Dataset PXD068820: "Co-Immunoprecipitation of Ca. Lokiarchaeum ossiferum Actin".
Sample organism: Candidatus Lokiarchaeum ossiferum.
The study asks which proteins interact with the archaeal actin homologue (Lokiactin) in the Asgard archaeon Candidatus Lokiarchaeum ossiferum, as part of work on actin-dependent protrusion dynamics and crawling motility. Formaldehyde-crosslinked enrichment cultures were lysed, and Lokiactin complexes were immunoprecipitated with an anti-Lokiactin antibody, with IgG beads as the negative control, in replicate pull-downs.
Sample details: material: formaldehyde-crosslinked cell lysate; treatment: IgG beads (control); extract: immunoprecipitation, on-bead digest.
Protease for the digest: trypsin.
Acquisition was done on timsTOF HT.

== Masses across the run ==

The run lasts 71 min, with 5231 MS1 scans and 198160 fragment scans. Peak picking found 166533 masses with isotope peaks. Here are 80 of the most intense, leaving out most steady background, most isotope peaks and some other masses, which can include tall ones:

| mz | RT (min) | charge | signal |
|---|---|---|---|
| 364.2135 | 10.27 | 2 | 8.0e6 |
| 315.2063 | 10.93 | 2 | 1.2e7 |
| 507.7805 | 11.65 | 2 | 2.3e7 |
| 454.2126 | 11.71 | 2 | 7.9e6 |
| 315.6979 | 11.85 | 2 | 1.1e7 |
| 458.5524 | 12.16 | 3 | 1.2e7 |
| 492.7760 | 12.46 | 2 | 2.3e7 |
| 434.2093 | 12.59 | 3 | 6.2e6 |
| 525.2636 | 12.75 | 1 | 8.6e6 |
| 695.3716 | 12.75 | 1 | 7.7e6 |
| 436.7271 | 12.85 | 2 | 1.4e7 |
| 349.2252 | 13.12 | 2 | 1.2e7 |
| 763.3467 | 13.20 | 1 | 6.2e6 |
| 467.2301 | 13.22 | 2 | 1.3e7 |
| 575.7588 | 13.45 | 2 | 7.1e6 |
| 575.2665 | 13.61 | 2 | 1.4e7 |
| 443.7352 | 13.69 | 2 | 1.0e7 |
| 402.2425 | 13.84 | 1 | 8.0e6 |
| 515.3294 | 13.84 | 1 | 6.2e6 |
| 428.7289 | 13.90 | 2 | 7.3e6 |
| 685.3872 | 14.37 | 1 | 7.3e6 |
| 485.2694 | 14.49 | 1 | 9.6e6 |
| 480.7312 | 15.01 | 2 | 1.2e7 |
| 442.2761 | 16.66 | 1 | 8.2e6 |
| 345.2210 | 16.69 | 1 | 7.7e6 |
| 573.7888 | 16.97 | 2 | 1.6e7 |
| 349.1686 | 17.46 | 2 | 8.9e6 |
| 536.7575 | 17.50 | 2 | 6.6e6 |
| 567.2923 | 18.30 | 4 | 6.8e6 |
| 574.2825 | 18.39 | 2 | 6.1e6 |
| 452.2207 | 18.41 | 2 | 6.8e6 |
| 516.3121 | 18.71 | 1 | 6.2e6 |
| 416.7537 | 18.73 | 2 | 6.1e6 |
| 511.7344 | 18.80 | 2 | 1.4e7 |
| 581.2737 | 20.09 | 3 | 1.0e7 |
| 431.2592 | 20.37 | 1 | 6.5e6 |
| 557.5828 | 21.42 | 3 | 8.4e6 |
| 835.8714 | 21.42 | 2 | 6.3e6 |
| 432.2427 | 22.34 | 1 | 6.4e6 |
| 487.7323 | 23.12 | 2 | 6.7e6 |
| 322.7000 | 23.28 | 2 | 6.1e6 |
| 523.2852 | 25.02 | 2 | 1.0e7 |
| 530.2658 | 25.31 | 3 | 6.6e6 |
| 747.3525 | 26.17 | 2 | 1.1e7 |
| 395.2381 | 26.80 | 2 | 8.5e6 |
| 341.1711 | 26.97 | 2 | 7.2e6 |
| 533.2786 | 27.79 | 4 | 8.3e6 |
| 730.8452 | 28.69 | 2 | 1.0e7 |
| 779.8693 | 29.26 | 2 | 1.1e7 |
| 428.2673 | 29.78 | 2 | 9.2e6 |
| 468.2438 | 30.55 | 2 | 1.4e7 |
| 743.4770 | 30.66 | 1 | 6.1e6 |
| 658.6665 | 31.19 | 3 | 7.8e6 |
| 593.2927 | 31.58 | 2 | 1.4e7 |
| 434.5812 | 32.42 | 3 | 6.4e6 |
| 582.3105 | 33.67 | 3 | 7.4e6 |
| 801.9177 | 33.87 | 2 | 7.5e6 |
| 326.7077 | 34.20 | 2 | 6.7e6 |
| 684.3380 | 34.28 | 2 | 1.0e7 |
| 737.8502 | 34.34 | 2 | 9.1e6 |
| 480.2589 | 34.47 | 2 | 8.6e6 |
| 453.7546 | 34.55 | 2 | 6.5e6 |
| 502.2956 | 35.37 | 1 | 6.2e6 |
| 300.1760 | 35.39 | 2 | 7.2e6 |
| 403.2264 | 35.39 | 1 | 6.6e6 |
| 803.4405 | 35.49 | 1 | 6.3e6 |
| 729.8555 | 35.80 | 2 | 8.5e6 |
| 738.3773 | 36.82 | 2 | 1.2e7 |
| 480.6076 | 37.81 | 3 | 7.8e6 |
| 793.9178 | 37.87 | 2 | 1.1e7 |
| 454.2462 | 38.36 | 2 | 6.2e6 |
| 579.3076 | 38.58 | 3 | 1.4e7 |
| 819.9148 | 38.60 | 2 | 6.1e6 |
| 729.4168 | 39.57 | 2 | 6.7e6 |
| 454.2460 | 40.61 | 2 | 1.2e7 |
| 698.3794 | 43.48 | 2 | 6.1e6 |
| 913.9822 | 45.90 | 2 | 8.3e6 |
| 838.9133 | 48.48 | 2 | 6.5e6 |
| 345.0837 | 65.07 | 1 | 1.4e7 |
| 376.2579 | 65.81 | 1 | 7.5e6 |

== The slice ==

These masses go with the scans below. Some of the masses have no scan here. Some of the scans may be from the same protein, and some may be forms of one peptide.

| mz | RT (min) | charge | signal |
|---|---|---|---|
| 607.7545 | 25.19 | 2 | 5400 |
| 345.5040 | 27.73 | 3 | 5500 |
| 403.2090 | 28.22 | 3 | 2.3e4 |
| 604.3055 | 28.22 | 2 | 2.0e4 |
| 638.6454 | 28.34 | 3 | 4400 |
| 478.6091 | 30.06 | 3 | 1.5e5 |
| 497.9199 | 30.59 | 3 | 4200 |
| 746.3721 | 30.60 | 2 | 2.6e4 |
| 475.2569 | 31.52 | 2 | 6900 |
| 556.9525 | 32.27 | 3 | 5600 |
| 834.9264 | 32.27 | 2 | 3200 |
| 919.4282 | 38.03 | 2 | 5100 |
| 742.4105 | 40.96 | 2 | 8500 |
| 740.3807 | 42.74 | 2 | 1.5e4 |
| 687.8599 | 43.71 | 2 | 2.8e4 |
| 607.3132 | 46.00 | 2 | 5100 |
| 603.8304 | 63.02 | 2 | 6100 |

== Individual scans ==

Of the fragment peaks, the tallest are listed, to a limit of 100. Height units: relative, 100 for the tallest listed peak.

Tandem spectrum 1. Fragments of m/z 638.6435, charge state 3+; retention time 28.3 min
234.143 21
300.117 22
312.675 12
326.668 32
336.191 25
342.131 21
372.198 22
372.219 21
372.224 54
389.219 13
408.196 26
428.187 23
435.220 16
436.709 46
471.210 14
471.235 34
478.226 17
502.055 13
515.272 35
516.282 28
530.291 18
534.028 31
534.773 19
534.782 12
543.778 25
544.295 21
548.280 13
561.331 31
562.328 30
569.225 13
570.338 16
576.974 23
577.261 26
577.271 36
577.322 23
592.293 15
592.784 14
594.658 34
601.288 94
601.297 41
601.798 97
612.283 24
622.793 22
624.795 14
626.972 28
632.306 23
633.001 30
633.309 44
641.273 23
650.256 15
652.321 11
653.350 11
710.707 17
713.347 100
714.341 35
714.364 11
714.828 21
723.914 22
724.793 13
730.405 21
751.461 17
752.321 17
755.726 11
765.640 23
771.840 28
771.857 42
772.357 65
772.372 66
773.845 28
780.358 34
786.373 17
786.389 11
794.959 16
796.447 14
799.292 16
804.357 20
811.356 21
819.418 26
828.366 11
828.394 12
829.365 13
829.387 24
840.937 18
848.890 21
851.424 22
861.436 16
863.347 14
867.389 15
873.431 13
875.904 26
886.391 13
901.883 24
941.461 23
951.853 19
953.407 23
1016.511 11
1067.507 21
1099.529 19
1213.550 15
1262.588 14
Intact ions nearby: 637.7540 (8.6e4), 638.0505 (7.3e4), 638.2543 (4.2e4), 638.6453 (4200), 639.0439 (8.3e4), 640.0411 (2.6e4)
Top candidate: RC(cam)VVHYGTLDPEDPQK
Posterior probability: 99%
Other possibilities: -
Ion assignments: 300.12 is b2-NH3, 326.67 is b5²⁺, 342.13 is internal DPE, 372.22 is y3, 408.20 is b6²⁺, 436.71 is b7²⁺, 471.24 is y8²⁺, 478.23 is b8-H2O²⁺, 515.27 is b4, 534.77 is b9-H2O²⁺, 543.78 is b9²⁺, 592.29 is b10-H2O²⁺, 592.78 is b10-NH3²⁺, 601.30 is b10²⁺, 622.79 is y11-H2O²⁺, 713.35 is y6, 714.34 is b12²⁺, 771.86 is b13²⁺, 772.36 is b13²⁺ isotope, 811.36 is y7-NH3, 828.37 is y7, 875.90 is b15-NH3²⁺, 941.46 is y8, 1099.53 is y10, 1262.59 is y11

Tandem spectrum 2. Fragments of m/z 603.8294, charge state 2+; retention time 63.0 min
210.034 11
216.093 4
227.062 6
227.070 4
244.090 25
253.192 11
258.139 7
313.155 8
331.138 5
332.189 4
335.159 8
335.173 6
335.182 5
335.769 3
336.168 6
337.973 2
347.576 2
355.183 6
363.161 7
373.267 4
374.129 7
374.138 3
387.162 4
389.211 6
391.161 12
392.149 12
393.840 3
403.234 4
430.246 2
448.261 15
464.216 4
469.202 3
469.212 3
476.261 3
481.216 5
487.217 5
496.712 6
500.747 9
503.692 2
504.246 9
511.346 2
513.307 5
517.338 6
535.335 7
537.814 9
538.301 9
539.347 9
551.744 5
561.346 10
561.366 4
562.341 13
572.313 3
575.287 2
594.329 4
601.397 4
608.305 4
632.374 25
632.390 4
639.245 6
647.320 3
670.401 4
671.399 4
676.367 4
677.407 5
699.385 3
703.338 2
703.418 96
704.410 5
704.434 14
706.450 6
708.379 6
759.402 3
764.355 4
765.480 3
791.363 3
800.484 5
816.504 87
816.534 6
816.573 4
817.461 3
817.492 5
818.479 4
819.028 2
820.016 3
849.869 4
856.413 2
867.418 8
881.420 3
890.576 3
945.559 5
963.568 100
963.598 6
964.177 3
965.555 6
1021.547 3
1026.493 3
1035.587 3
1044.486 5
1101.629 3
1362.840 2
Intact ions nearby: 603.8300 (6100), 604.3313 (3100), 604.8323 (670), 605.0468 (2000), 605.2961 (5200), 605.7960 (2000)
Top candidate: DQFLAALIGMK
Posterior probability: 99%
Other possibilities: -
Ion assignments: 227.07 is b2-NH3, 244.09 is b2, 335.17 is y3, 363.16 is a3, 374.14 is b3-NH3, 391.16 is b3, 403.23 is internal FLAA, 430.25 is y4-H2O, 448.26 is y4, 487.22 is b4-NH3, 504.25 is b4, 537.81 is y10-NH3²⁺, 561.35 is y5, 575.29 is b5, 632.37 is y6, 703.42 is y7, 759.40 is b7, 816.50 is y8, 963.57 is y9

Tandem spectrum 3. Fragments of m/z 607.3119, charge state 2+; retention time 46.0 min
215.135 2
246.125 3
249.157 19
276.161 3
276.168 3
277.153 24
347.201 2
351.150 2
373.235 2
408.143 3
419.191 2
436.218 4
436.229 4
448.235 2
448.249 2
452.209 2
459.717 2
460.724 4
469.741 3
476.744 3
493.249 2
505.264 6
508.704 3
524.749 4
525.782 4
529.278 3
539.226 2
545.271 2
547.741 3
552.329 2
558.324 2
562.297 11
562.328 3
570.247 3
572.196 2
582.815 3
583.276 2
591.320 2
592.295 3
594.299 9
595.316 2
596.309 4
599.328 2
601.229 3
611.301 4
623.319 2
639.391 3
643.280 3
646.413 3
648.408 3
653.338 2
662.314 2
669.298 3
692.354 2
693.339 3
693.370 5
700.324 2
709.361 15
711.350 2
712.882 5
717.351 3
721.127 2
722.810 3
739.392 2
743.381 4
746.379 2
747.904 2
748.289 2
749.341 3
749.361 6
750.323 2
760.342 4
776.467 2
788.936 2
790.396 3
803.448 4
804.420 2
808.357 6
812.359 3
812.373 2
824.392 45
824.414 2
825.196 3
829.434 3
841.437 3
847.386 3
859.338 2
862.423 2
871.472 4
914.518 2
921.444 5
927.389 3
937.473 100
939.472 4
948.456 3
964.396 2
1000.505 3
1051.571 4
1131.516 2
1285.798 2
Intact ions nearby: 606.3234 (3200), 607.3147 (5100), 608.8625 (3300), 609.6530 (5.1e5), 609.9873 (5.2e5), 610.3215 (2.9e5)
Top candidate: YLLDFNTATR
Posterior probability: 99%
Other possibilities: -
Ion assignments: 249.16 is a2, 276.17 is y2, 277.15 is b2, 347.20 is y3, 448.25 is y4, 460.72 is y8-NH3²⁺, 505.26 is b4, 525.78 is y9²⁺, 545.27 is y5-NH3, 562.30 is y5, 709.36 is y6, 749.34 is b6-NH3, 824.39 is y7, 921.44 is b8-NH3, 937.47 is y8

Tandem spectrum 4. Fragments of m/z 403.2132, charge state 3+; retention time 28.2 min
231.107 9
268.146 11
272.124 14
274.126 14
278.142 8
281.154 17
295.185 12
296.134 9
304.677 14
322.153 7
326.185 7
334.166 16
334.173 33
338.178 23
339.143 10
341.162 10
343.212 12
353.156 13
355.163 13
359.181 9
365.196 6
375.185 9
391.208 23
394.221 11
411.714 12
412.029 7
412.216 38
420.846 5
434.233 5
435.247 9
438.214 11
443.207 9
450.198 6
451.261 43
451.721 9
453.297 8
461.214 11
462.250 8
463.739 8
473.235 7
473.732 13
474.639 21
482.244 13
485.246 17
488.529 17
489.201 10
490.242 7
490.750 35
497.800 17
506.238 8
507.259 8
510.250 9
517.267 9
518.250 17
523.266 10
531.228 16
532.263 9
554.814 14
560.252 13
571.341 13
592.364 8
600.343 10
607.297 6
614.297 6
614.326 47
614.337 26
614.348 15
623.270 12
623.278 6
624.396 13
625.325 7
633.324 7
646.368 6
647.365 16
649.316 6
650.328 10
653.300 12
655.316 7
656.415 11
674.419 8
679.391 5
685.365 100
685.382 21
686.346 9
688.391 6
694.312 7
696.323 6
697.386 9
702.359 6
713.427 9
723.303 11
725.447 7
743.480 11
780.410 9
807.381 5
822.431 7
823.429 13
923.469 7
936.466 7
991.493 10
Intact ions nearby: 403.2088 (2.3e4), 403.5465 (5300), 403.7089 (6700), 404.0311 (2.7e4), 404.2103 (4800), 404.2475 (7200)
Top candidate: NLGTHAYLYR
Posterior probability: 99%
Other possibilities: -
Ion assignments: 296.13 is internal GTH, 338.18 is y2, 365.20 is y9³⁺, 411.71 is y6²⁺, 434.23 is y3-NH3, 451.26 is y3, 482.24 is y8-NH3²⁺, 485.25 is internal HAYL, 490.75 is y8²⁺, 506.24 is b5-NH3, 517.27 is b9²⁺, 523.27 is b5, 614.33 is y4, 685.37 is y5, 822.43 is y6, 923.47 is y7

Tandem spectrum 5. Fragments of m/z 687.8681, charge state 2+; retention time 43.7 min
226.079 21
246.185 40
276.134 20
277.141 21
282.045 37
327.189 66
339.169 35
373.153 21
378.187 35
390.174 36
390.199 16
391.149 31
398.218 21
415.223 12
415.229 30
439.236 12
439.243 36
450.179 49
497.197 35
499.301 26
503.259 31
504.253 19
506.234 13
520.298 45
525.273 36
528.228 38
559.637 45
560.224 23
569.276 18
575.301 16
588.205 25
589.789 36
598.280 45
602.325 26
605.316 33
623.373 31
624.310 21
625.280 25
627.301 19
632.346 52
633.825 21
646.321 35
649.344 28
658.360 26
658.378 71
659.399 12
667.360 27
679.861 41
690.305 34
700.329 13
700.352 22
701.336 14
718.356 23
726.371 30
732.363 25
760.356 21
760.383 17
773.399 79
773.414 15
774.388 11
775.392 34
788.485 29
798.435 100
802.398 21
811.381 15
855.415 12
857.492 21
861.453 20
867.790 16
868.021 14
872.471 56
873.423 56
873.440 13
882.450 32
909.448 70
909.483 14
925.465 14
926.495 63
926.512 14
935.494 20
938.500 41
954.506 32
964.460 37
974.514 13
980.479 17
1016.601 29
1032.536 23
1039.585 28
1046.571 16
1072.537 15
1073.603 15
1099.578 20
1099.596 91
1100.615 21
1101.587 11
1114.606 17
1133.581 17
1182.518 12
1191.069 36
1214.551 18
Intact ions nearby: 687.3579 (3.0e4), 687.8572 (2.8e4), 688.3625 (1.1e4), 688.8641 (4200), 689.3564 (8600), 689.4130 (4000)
Top candidate: FQNLVDPSIDVK
Posterior probability: 99%
Other possibilities: -
Ion assignments: 246.19 is y2, 276.13 is b2, 373.15 is b3-NH3, 390.17 is b3, 503.26 is b4, 602.33 is b5, 605.32 is y11-H2O²⁺, 658.38 is y6, 700.33 is b6-NH3, 773.40 is y7, 872.47 is y8, 1099.60 is y10

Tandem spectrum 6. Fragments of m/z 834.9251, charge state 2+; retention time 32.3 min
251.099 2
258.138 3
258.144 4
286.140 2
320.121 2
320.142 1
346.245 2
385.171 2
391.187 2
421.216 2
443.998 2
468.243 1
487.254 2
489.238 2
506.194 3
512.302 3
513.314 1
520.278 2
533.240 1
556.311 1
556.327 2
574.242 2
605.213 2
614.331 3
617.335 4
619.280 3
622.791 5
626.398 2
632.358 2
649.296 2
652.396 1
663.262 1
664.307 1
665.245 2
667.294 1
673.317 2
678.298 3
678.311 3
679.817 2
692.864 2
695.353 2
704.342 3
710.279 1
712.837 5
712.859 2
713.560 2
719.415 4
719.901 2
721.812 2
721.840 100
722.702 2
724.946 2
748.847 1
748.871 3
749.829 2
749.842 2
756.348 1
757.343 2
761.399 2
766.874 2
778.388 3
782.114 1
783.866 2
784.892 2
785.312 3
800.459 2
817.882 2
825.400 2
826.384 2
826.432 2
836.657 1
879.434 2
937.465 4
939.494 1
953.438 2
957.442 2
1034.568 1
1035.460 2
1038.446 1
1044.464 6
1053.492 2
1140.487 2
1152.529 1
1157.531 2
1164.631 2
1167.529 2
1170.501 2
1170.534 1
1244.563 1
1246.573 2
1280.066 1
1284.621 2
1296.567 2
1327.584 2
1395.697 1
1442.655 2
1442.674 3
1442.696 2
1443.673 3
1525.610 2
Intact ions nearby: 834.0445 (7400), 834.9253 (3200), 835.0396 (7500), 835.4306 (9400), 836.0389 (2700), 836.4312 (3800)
Top candidate: IIPTSLSSNHIDDEK
Posterior probability: 99%
Other possibilities: -
Ion assignments: 258.14 is y2-H2O, 286.14 is internal PTS, 391.19 is y3, 512.30 is b5, 622.79 is y11²⁺, 664.31 is y12-H2O²⁺, 673.32 is y12²⁺, 712.84 is y13-H2O²⁺, 721.84 is y13²⁺, 756.35 is y6, 778.39 is y14²⁺, 957.44 is y8, 1044.46 is y9, 1157.53 is y10, 1244.56 is y11, 1442.67 is y13, 1443.67 is y13 isotope

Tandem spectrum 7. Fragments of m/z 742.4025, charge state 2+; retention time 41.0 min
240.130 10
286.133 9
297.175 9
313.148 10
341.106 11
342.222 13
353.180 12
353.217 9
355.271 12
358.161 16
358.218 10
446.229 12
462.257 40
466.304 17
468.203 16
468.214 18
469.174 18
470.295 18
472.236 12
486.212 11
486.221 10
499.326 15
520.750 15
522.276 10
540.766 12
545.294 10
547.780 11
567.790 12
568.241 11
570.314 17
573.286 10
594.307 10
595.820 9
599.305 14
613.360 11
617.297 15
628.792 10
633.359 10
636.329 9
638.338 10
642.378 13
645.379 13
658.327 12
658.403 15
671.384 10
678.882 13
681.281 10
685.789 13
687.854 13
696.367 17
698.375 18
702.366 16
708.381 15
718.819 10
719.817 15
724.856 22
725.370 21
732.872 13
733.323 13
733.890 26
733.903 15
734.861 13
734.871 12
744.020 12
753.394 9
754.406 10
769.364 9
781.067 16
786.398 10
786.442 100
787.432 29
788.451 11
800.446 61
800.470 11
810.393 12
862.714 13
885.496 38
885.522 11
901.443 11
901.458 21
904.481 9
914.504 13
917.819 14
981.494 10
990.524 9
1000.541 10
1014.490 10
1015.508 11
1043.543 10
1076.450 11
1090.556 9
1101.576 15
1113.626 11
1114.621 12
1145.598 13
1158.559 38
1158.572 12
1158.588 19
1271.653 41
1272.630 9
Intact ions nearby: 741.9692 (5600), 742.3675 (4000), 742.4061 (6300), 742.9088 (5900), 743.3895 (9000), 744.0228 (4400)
Top candidate: VIIDENPQLSDIK
Posterior probability: 99%
Other possibilities: -
Ion assignments: 462.26 is y4, 522.28 is y9²⁺, 570.31 is b5, 636.33 is y11²⁺, 733.89 is p-NH3²⁺, 800.45 is y7, 914.50 is y8, 1043.54 is y9, 1158.56 is y10, 1271.65 is y11

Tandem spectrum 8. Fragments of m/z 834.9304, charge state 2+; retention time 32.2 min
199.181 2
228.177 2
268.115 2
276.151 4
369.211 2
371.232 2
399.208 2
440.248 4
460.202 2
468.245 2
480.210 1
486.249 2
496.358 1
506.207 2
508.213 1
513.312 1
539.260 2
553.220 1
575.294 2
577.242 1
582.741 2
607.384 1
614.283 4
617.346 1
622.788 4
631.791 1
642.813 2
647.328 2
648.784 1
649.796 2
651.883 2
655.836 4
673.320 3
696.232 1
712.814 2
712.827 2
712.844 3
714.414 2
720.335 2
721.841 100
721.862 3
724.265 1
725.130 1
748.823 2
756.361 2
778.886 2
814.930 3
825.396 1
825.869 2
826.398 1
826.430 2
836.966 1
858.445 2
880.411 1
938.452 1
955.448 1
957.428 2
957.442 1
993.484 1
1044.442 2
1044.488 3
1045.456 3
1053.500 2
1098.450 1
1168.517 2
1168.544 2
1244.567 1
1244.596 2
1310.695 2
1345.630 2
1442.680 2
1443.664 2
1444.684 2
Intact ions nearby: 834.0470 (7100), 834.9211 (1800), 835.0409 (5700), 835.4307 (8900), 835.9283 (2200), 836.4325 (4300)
Same precursor as scan 6 and at about the same time. Recurring here: that scan's y6, y8, y9, y11, y11²⁺, y12²⁺, y13 and y13²⁺.
Top candidate: IIPTSLSSNHIDDEK
Posterior probability: 99%
Other possibilities: -
Ion assignments: 199.18 is a2, 276.15 is y2, 506.21 is y4, 607.38 is b6-H2O, 614.28 is y11-NH3²⁺, 622.79 is y11²⁺, 673.32 is y12²⁺, 712.84 is y13-H2O²⁺, 721.84 is y13²⁺, 756.36 is y6, 826.40 is p-NH3²⁺, 957.43 is y8, 1044.44 is y9, 1244.57 is y11, 1345.63 is y12, 1442.68 is y13

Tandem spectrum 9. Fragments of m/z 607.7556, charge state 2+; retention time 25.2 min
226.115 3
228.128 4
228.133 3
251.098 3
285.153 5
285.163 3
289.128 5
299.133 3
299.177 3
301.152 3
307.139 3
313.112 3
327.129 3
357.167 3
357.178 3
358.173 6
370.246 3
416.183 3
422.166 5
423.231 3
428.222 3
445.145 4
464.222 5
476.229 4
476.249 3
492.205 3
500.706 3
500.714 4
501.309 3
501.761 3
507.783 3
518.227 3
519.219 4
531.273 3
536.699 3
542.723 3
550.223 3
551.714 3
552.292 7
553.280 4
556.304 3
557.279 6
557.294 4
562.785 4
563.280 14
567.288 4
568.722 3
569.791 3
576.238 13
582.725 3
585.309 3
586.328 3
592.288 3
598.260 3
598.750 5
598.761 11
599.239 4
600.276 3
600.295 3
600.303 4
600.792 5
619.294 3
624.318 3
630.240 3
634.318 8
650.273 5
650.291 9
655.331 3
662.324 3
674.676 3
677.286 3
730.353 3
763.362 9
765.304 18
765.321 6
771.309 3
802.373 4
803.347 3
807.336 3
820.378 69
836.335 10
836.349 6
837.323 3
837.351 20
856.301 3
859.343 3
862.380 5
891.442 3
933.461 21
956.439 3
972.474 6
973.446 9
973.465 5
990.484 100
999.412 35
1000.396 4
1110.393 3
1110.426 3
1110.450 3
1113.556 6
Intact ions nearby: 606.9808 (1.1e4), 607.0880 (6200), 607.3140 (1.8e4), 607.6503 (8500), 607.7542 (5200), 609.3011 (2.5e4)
Top candidate: NTYADDLDC(cam)K
Posterior probability: 90%
Other possibilities: -
Ion assignments: 289.13 is y2-H2O, 307.14 is y2, 422.17 is y3, 518.23 is y4-NH3, 598.75 is p-H2O²⁺, 599.24 is p-NH3²⁺, 650.27 is y5, 765.30 is y6, 836.35 is y7, 999.41 is y8

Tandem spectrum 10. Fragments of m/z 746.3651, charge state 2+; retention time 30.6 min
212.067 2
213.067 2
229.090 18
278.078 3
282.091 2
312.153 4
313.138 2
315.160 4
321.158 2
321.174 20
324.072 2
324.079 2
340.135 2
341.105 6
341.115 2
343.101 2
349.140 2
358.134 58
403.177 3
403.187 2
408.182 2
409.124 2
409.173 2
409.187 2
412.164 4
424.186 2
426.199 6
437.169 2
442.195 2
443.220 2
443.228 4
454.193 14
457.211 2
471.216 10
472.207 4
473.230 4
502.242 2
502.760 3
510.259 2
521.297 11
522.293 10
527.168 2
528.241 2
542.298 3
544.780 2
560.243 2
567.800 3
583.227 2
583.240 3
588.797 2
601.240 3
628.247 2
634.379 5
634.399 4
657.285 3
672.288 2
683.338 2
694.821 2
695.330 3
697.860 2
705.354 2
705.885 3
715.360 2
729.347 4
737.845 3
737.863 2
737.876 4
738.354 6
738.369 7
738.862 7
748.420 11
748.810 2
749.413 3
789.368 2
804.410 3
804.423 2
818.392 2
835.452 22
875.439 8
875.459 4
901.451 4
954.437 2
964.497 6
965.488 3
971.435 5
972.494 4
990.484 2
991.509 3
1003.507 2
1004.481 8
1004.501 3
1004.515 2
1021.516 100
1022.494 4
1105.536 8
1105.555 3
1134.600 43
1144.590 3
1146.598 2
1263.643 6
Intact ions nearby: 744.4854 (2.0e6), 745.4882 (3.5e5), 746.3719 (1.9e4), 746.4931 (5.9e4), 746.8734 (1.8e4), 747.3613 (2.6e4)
Top candidate: NNEIGESNISISSK
Posterior probability: 99%
Other possibilities: -
Ion assignments: 212.07 is b2-NH3, 229.09 is b2, 321.17 is y3, 341.11 is b3-NH3, 358.13 is b3, 443.23 is a4, 454.19 is b4-NH3, 471.22 is b4, 521.30 is y5, 528.24 is b5, 567.80 is y11²⁺, 634.38 is y6, 657.29 is b6, 737.86 is p-NH3²⁺, 748.42 is y7, 835.45 is y8, 964.50 is y9, 971.44 is b9, 1003.51 is y10-H2O, 1004.48 is y10-NH3, 1004.52 is y10-H2O isotope, 1021.52 is y10, 1134.60 is y11, 1263.64 is y12

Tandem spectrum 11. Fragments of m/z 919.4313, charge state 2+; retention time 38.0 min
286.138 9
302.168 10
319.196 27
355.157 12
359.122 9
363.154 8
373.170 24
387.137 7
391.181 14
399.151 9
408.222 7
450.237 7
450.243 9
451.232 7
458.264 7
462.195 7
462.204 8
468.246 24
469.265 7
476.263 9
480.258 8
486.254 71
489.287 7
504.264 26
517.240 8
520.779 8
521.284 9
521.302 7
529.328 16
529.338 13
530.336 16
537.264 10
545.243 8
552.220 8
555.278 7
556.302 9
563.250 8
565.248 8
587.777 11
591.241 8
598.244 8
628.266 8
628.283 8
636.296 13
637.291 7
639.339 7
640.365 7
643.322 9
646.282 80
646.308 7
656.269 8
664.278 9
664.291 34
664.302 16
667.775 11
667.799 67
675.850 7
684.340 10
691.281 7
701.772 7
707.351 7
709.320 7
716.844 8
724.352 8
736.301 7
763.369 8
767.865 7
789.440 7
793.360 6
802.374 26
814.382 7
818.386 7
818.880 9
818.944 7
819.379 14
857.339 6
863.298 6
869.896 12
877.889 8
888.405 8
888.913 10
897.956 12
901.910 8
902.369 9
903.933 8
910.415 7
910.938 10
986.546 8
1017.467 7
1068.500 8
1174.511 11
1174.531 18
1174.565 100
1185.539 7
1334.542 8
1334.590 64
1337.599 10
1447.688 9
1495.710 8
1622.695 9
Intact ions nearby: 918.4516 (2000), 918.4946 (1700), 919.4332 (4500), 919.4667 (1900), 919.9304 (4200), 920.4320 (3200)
Top candidate: TTTSIC(cam)PEC(cam)MQPITAK
Posterior probability: 90%
Other possibilities: -
Ion assignments: 286.14 is b3-H2O, 302.17 is y3-NH3, 319.20 is y3, 373.17 is b4-H2O, 387.14 is internal C(cam)PE, 391.18 is b4, 462.20 is internal TSIC(cam), 486.25 is b5-H2O, 504.26 is b5, 529.34 is y5, 587.78 is y10²⁺, 640.37 is y6-NH3, 646.28 is b6-H2O, 664.30 is b6, 667.80 is y11²⁺, 724.35 is y12²⁺, 767.87 is y13²⁺, 818.39 is y14²⁺, 910.42 is p-H2O²⁺, 1174.57 is y10, 1334.59 is y11, 1447.69 is y12

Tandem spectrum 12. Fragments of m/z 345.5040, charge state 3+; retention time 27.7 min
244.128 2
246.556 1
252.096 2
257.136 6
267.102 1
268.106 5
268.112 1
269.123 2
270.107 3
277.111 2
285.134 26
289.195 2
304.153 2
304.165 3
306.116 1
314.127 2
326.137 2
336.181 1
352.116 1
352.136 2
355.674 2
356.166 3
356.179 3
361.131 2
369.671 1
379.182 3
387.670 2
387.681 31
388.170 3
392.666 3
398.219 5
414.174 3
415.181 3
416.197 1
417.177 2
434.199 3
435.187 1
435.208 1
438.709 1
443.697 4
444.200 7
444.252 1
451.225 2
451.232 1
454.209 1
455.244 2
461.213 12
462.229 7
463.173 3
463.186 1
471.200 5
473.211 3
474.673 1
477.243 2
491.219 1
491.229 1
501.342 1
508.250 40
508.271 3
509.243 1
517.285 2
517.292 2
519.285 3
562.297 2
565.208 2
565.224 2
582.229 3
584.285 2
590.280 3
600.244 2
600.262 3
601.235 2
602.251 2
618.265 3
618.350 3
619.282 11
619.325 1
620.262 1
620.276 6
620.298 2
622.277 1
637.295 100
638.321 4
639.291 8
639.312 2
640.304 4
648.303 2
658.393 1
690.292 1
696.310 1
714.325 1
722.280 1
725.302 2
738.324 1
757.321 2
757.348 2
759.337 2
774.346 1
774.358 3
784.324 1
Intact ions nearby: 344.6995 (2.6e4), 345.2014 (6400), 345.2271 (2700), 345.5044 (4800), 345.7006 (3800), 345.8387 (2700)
Top candidate: LFHEGFER
Posterior probability: 99%
Other possibilities: -
Ion assignments: 285.13 is internal FH, 304.17 is y2, 387.68 is y6²⁺, 398.22 is b3, 451.23 is y3, 461.21 is y7²⁺, 463.19 is internal EGFE, 471.20 is internal FHEG, 491.23 is y4-NH3, 508.25 is y4, 584.29 is b5, 619.28 is y5-H2O, 620.26 is y5-NH3, 637.30 is y5, 757.32 is y6-NH3, 774.36 is y6

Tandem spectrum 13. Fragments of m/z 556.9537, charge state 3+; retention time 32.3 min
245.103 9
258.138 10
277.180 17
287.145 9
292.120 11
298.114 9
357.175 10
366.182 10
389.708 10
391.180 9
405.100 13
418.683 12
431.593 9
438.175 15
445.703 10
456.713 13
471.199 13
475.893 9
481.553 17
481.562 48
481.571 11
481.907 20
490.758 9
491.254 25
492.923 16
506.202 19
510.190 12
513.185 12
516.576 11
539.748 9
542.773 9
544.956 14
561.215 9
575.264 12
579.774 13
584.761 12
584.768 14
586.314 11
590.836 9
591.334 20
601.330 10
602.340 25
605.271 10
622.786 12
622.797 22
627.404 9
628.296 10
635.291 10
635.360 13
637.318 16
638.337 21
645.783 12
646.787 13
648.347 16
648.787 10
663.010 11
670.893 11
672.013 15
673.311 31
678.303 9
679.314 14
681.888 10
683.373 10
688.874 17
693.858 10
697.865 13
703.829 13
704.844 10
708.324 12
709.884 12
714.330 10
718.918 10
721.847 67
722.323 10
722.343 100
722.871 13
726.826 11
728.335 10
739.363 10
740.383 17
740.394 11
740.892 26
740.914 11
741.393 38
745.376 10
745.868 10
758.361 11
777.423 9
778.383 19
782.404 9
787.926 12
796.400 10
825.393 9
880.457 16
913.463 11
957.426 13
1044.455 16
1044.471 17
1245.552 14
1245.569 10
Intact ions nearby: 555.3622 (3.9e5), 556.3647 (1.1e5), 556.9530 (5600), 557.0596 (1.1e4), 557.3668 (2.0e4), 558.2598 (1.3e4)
Same neutral mass as scan 6, in a different charge state and at about the same time. The peaks in common include that scan's y3, y8, y9, y11²⁺, y12²⁺, y13²⁺ and y14²⁺.
Top candidate: IIPTSLSSNHIDDEK
Posterior probability: 90%
Other possibilities: -
Ion assignments: 391.18 is y3, 481.56 is y13³⁺, 506.20 is y4, 622.80 is y11²⁺, 673.31 is y12²⁺, 721.85 is y13²⁺, 722.34 is y13²⁺ isotope, 778.38 is y14²⁺, 957.43 is y8, 1044.46 is y9

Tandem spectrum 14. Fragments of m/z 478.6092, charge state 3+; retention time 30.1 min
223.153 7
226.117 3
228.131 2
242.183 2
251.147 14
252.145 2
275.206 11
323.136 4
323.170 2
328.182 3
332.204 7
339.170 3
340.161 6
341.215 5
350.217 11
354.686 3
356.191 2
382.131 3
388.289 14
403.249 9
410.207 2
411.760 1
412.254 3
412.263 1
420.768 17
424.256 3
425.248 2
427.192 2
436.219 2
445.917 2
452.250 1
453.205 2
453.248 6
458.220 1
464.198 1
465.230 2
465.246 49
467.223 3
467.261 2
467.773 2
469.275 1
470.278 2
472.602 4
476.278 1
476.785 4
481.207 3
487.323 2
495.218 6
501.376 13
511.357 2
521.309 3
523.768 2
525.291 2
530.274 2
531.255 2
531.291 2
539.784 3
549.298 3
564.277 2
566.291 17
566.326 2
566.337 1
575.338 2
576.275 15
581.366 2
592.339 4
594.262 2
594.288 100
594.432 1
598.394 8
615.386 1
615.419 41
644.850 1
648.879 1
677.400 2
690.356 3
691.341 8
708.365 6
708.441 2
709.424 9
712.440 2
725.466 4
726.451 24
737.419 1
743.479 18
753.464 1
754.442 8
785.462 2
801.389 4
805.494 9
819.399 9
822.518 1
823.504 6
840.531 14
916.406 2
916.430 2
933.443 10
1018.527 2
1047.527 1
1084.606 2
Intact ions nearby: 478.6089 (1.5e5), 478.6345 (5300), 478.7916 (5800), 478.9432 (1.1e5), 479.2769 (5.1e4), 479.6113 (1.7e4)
Top candidate: no confident match

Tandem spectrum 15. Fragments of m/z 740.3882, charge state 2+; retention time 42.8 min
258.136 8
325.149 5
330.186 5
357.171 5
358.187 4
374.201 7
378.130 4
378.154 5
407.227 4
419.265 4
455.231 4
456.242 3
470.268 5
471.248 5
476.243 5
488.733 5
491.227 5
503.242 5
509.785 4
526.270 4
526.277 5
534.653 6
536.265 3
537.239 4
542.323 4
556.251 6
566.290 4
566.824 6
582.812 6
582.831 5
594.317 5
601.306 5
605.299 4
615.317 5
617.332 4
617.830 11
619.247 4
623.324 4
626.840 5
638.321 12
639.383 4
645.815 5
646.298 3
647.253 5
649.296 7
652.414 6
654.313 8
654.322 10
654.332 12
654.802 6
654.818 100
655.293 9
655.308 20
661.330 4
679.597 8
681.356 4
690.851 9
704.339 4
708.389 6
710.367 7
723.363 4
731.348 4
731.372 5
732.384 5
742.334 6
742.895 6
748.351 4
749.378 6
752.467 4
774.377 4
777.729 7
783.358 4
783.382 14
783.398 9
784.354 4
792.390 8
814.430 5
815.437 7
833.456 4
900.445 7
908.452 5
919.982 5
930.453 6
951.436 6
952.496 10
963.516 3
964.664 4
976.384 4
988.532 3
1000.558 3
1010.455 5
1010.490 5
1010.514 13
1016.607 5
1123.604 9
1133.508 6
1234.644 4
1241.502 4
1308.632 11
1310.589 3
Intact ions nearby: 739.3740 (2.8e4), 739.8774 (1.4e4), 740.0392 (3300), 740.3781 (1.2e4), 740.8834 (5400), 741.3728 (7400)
Top candidate: LDQLNIYDSASIK
Posterior probability: 90%
Other possibilities: -
Ion assignments: 357.17 is b3, 470.27 is b4, 566.29 is b5-H2O, 617.33 is y11-H2O²⁺, 617.83 is y11-NH3²⁺, 731.37 is p-H2O²⁺, 783.38 is y7, 1010.51 is y9, 1123.60 is y10, 1234.64 is y11-NH3

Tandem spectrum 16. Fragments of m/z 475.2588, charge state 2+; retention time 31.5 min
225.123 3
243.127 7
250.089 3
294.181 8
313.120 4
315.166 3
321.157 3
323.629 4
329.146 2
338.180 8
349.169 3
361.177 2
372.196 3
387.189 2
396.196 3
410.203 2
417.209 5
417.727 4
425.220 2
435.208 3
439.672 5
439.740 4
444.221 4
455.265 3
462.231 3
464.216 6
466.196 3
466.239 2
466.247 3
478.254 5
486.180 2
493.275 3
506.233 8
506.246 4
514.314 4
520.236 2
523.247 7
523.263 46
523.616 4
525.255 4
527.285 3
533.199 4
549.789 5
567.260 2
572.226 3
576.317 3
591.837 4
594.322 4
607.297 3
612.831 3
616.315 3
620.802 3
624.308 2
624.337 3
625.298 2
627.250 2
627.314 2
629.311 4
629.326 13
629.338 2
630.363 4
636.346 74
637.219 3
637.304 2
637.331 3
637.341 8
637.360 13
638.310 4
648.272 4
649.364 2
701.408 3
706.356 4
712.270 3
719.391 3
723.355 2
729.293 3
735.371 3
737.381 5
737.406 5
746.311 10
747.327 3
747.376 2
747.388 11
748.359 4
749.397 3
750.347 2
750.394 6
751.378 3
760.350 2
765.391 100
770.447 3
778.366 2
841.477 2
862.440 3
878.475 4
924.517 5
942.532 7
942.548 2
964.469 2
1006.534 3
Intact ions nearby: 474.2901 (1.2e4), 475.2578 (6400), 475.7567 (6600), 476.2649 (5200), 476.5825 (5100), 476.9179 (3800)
Top candidate: ALEIGQYR
Posterior probability: 95%
Other possibilities: -
Ion assignments: 321.16 is y2-NH3, 338.18 is y2, 439.74 is y7²⁺, 462.23 is internal IGQY, 466.24 is y3, 466.25 is p-H2O²⁺, 506.23 is y4-NH3, 523.26 is y4, 594.32 is b6-H2O, 636.35 is y5, 747.38 is y6-H2O, 748.36 is y6-NH3, 765.39 is y6, 878.48 is y7

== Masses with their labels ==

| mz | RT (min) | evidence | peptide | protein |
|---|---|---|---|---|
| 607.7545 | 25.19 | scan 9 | NTYADDLDC(cam)K | 7,8-dihydro-6-hydroxymethylpterin dimethyltransferase (A0ABY6HT98) |
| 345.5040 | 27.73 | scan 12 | LFHEGFER | Carboxypeptidase regulatory-like domain-containing protein (A0ABY6HP01) |
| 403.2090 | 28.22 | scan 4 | NLGTHAYLYR | Uncharacterized protein (A0ABY6HW77) |
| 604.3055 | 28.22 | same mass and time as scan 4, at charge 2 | NLGTHAYLYR | Uncharacterized protein (A0ABY6HW77) |
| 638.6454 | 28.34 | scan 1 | RC(cam)VVHYGTLDPEDPQK | 7,8-dihydro-6-hydroxymethylpterin dimethyltransferase (A0ABY6HT98) |
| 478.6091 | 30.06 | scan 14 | unassigned | - |
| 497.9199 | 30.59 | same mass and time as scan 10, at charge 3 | NNEIGESNISISSK | Carboxypeptidase regulatory-like domain-containing protein (A0ABY6HP01) |
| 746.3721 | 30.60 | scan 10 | NNEIGESNISISSK | Carboxypeptidase regulatory-like domain-containing protein (A0ABY6HP01) |
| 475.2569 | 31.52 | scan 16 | ALEIGQYR | Carboxypeptidase regulatory-like domain-containing protein (A0ABY6HP01) |
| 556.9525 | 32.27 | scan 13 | IIPTSLSSNHIDDEK | Carboxypeptidase regulatory-like domain-containing protein (A0ABY6HP01) |
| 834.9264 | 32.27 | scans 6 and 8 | IIPTSLSSNHIDDEK | Carboxypeptidase regulatory-like domain-containing protein (A0ABY6HP01) |
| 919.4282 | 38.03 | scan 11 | TTTSIC(cam)PEC(cam)MQPITAK | 7,8-dihydro-6-hydroxymethylpterin dimethyltransferase (A0ABY6HT98) |
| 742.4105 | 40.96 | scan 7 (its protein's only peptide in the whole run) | VIIDENPQLSDIK | BioF2-like acetyltransferase domain-containing protein (A0ABY6HXA8) (rests on one peptide) |
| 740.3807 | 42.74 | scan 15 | LDQLNIYDSASIK | Uncharacterized protein (A0ABY6HW77) |
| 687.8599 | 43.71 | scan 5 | FQNLVDPSIDVK | Uncharacterized protein (A0ABY6HW77) |
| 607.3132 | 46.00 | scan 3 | YLLDFNTATR | Carboxypeptidase regulatory-like domain-containing protein (A0ABY6HP01) |
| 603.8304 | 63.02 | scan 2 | DQFLAALIGMK | Uncharacterized protein (A0ABY6HW77) |

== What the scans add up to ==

- Scans 1, 9 and 11: 3 peptides of 7,8-dihydro-6-hydroxymethylpterin dimethyltransferase (NEF87_003027, A0ABY6HT98). These scans cover residues 9-24, 64-73 and 511-526 of its 573 residues.
- Scans 2, 4, 5 and 15: 4 peptides of Uncharacterized protein (NEF87_002897, A0ABY6HW77). These scans cover residues 236-259, 429-438 and 689-700 of its 897 residues.
- Scans 3, 6, 8, 10, 12, 13 and 16: 5 peptides of Carboxypeptidase regulatory-like domain-containing protein (NEF87_001536, A0ABY6HP01). These scans cover residues 194-201, 989-996, 1757-1771, 2028-2037 and 2231-2244 of its 2289 residues.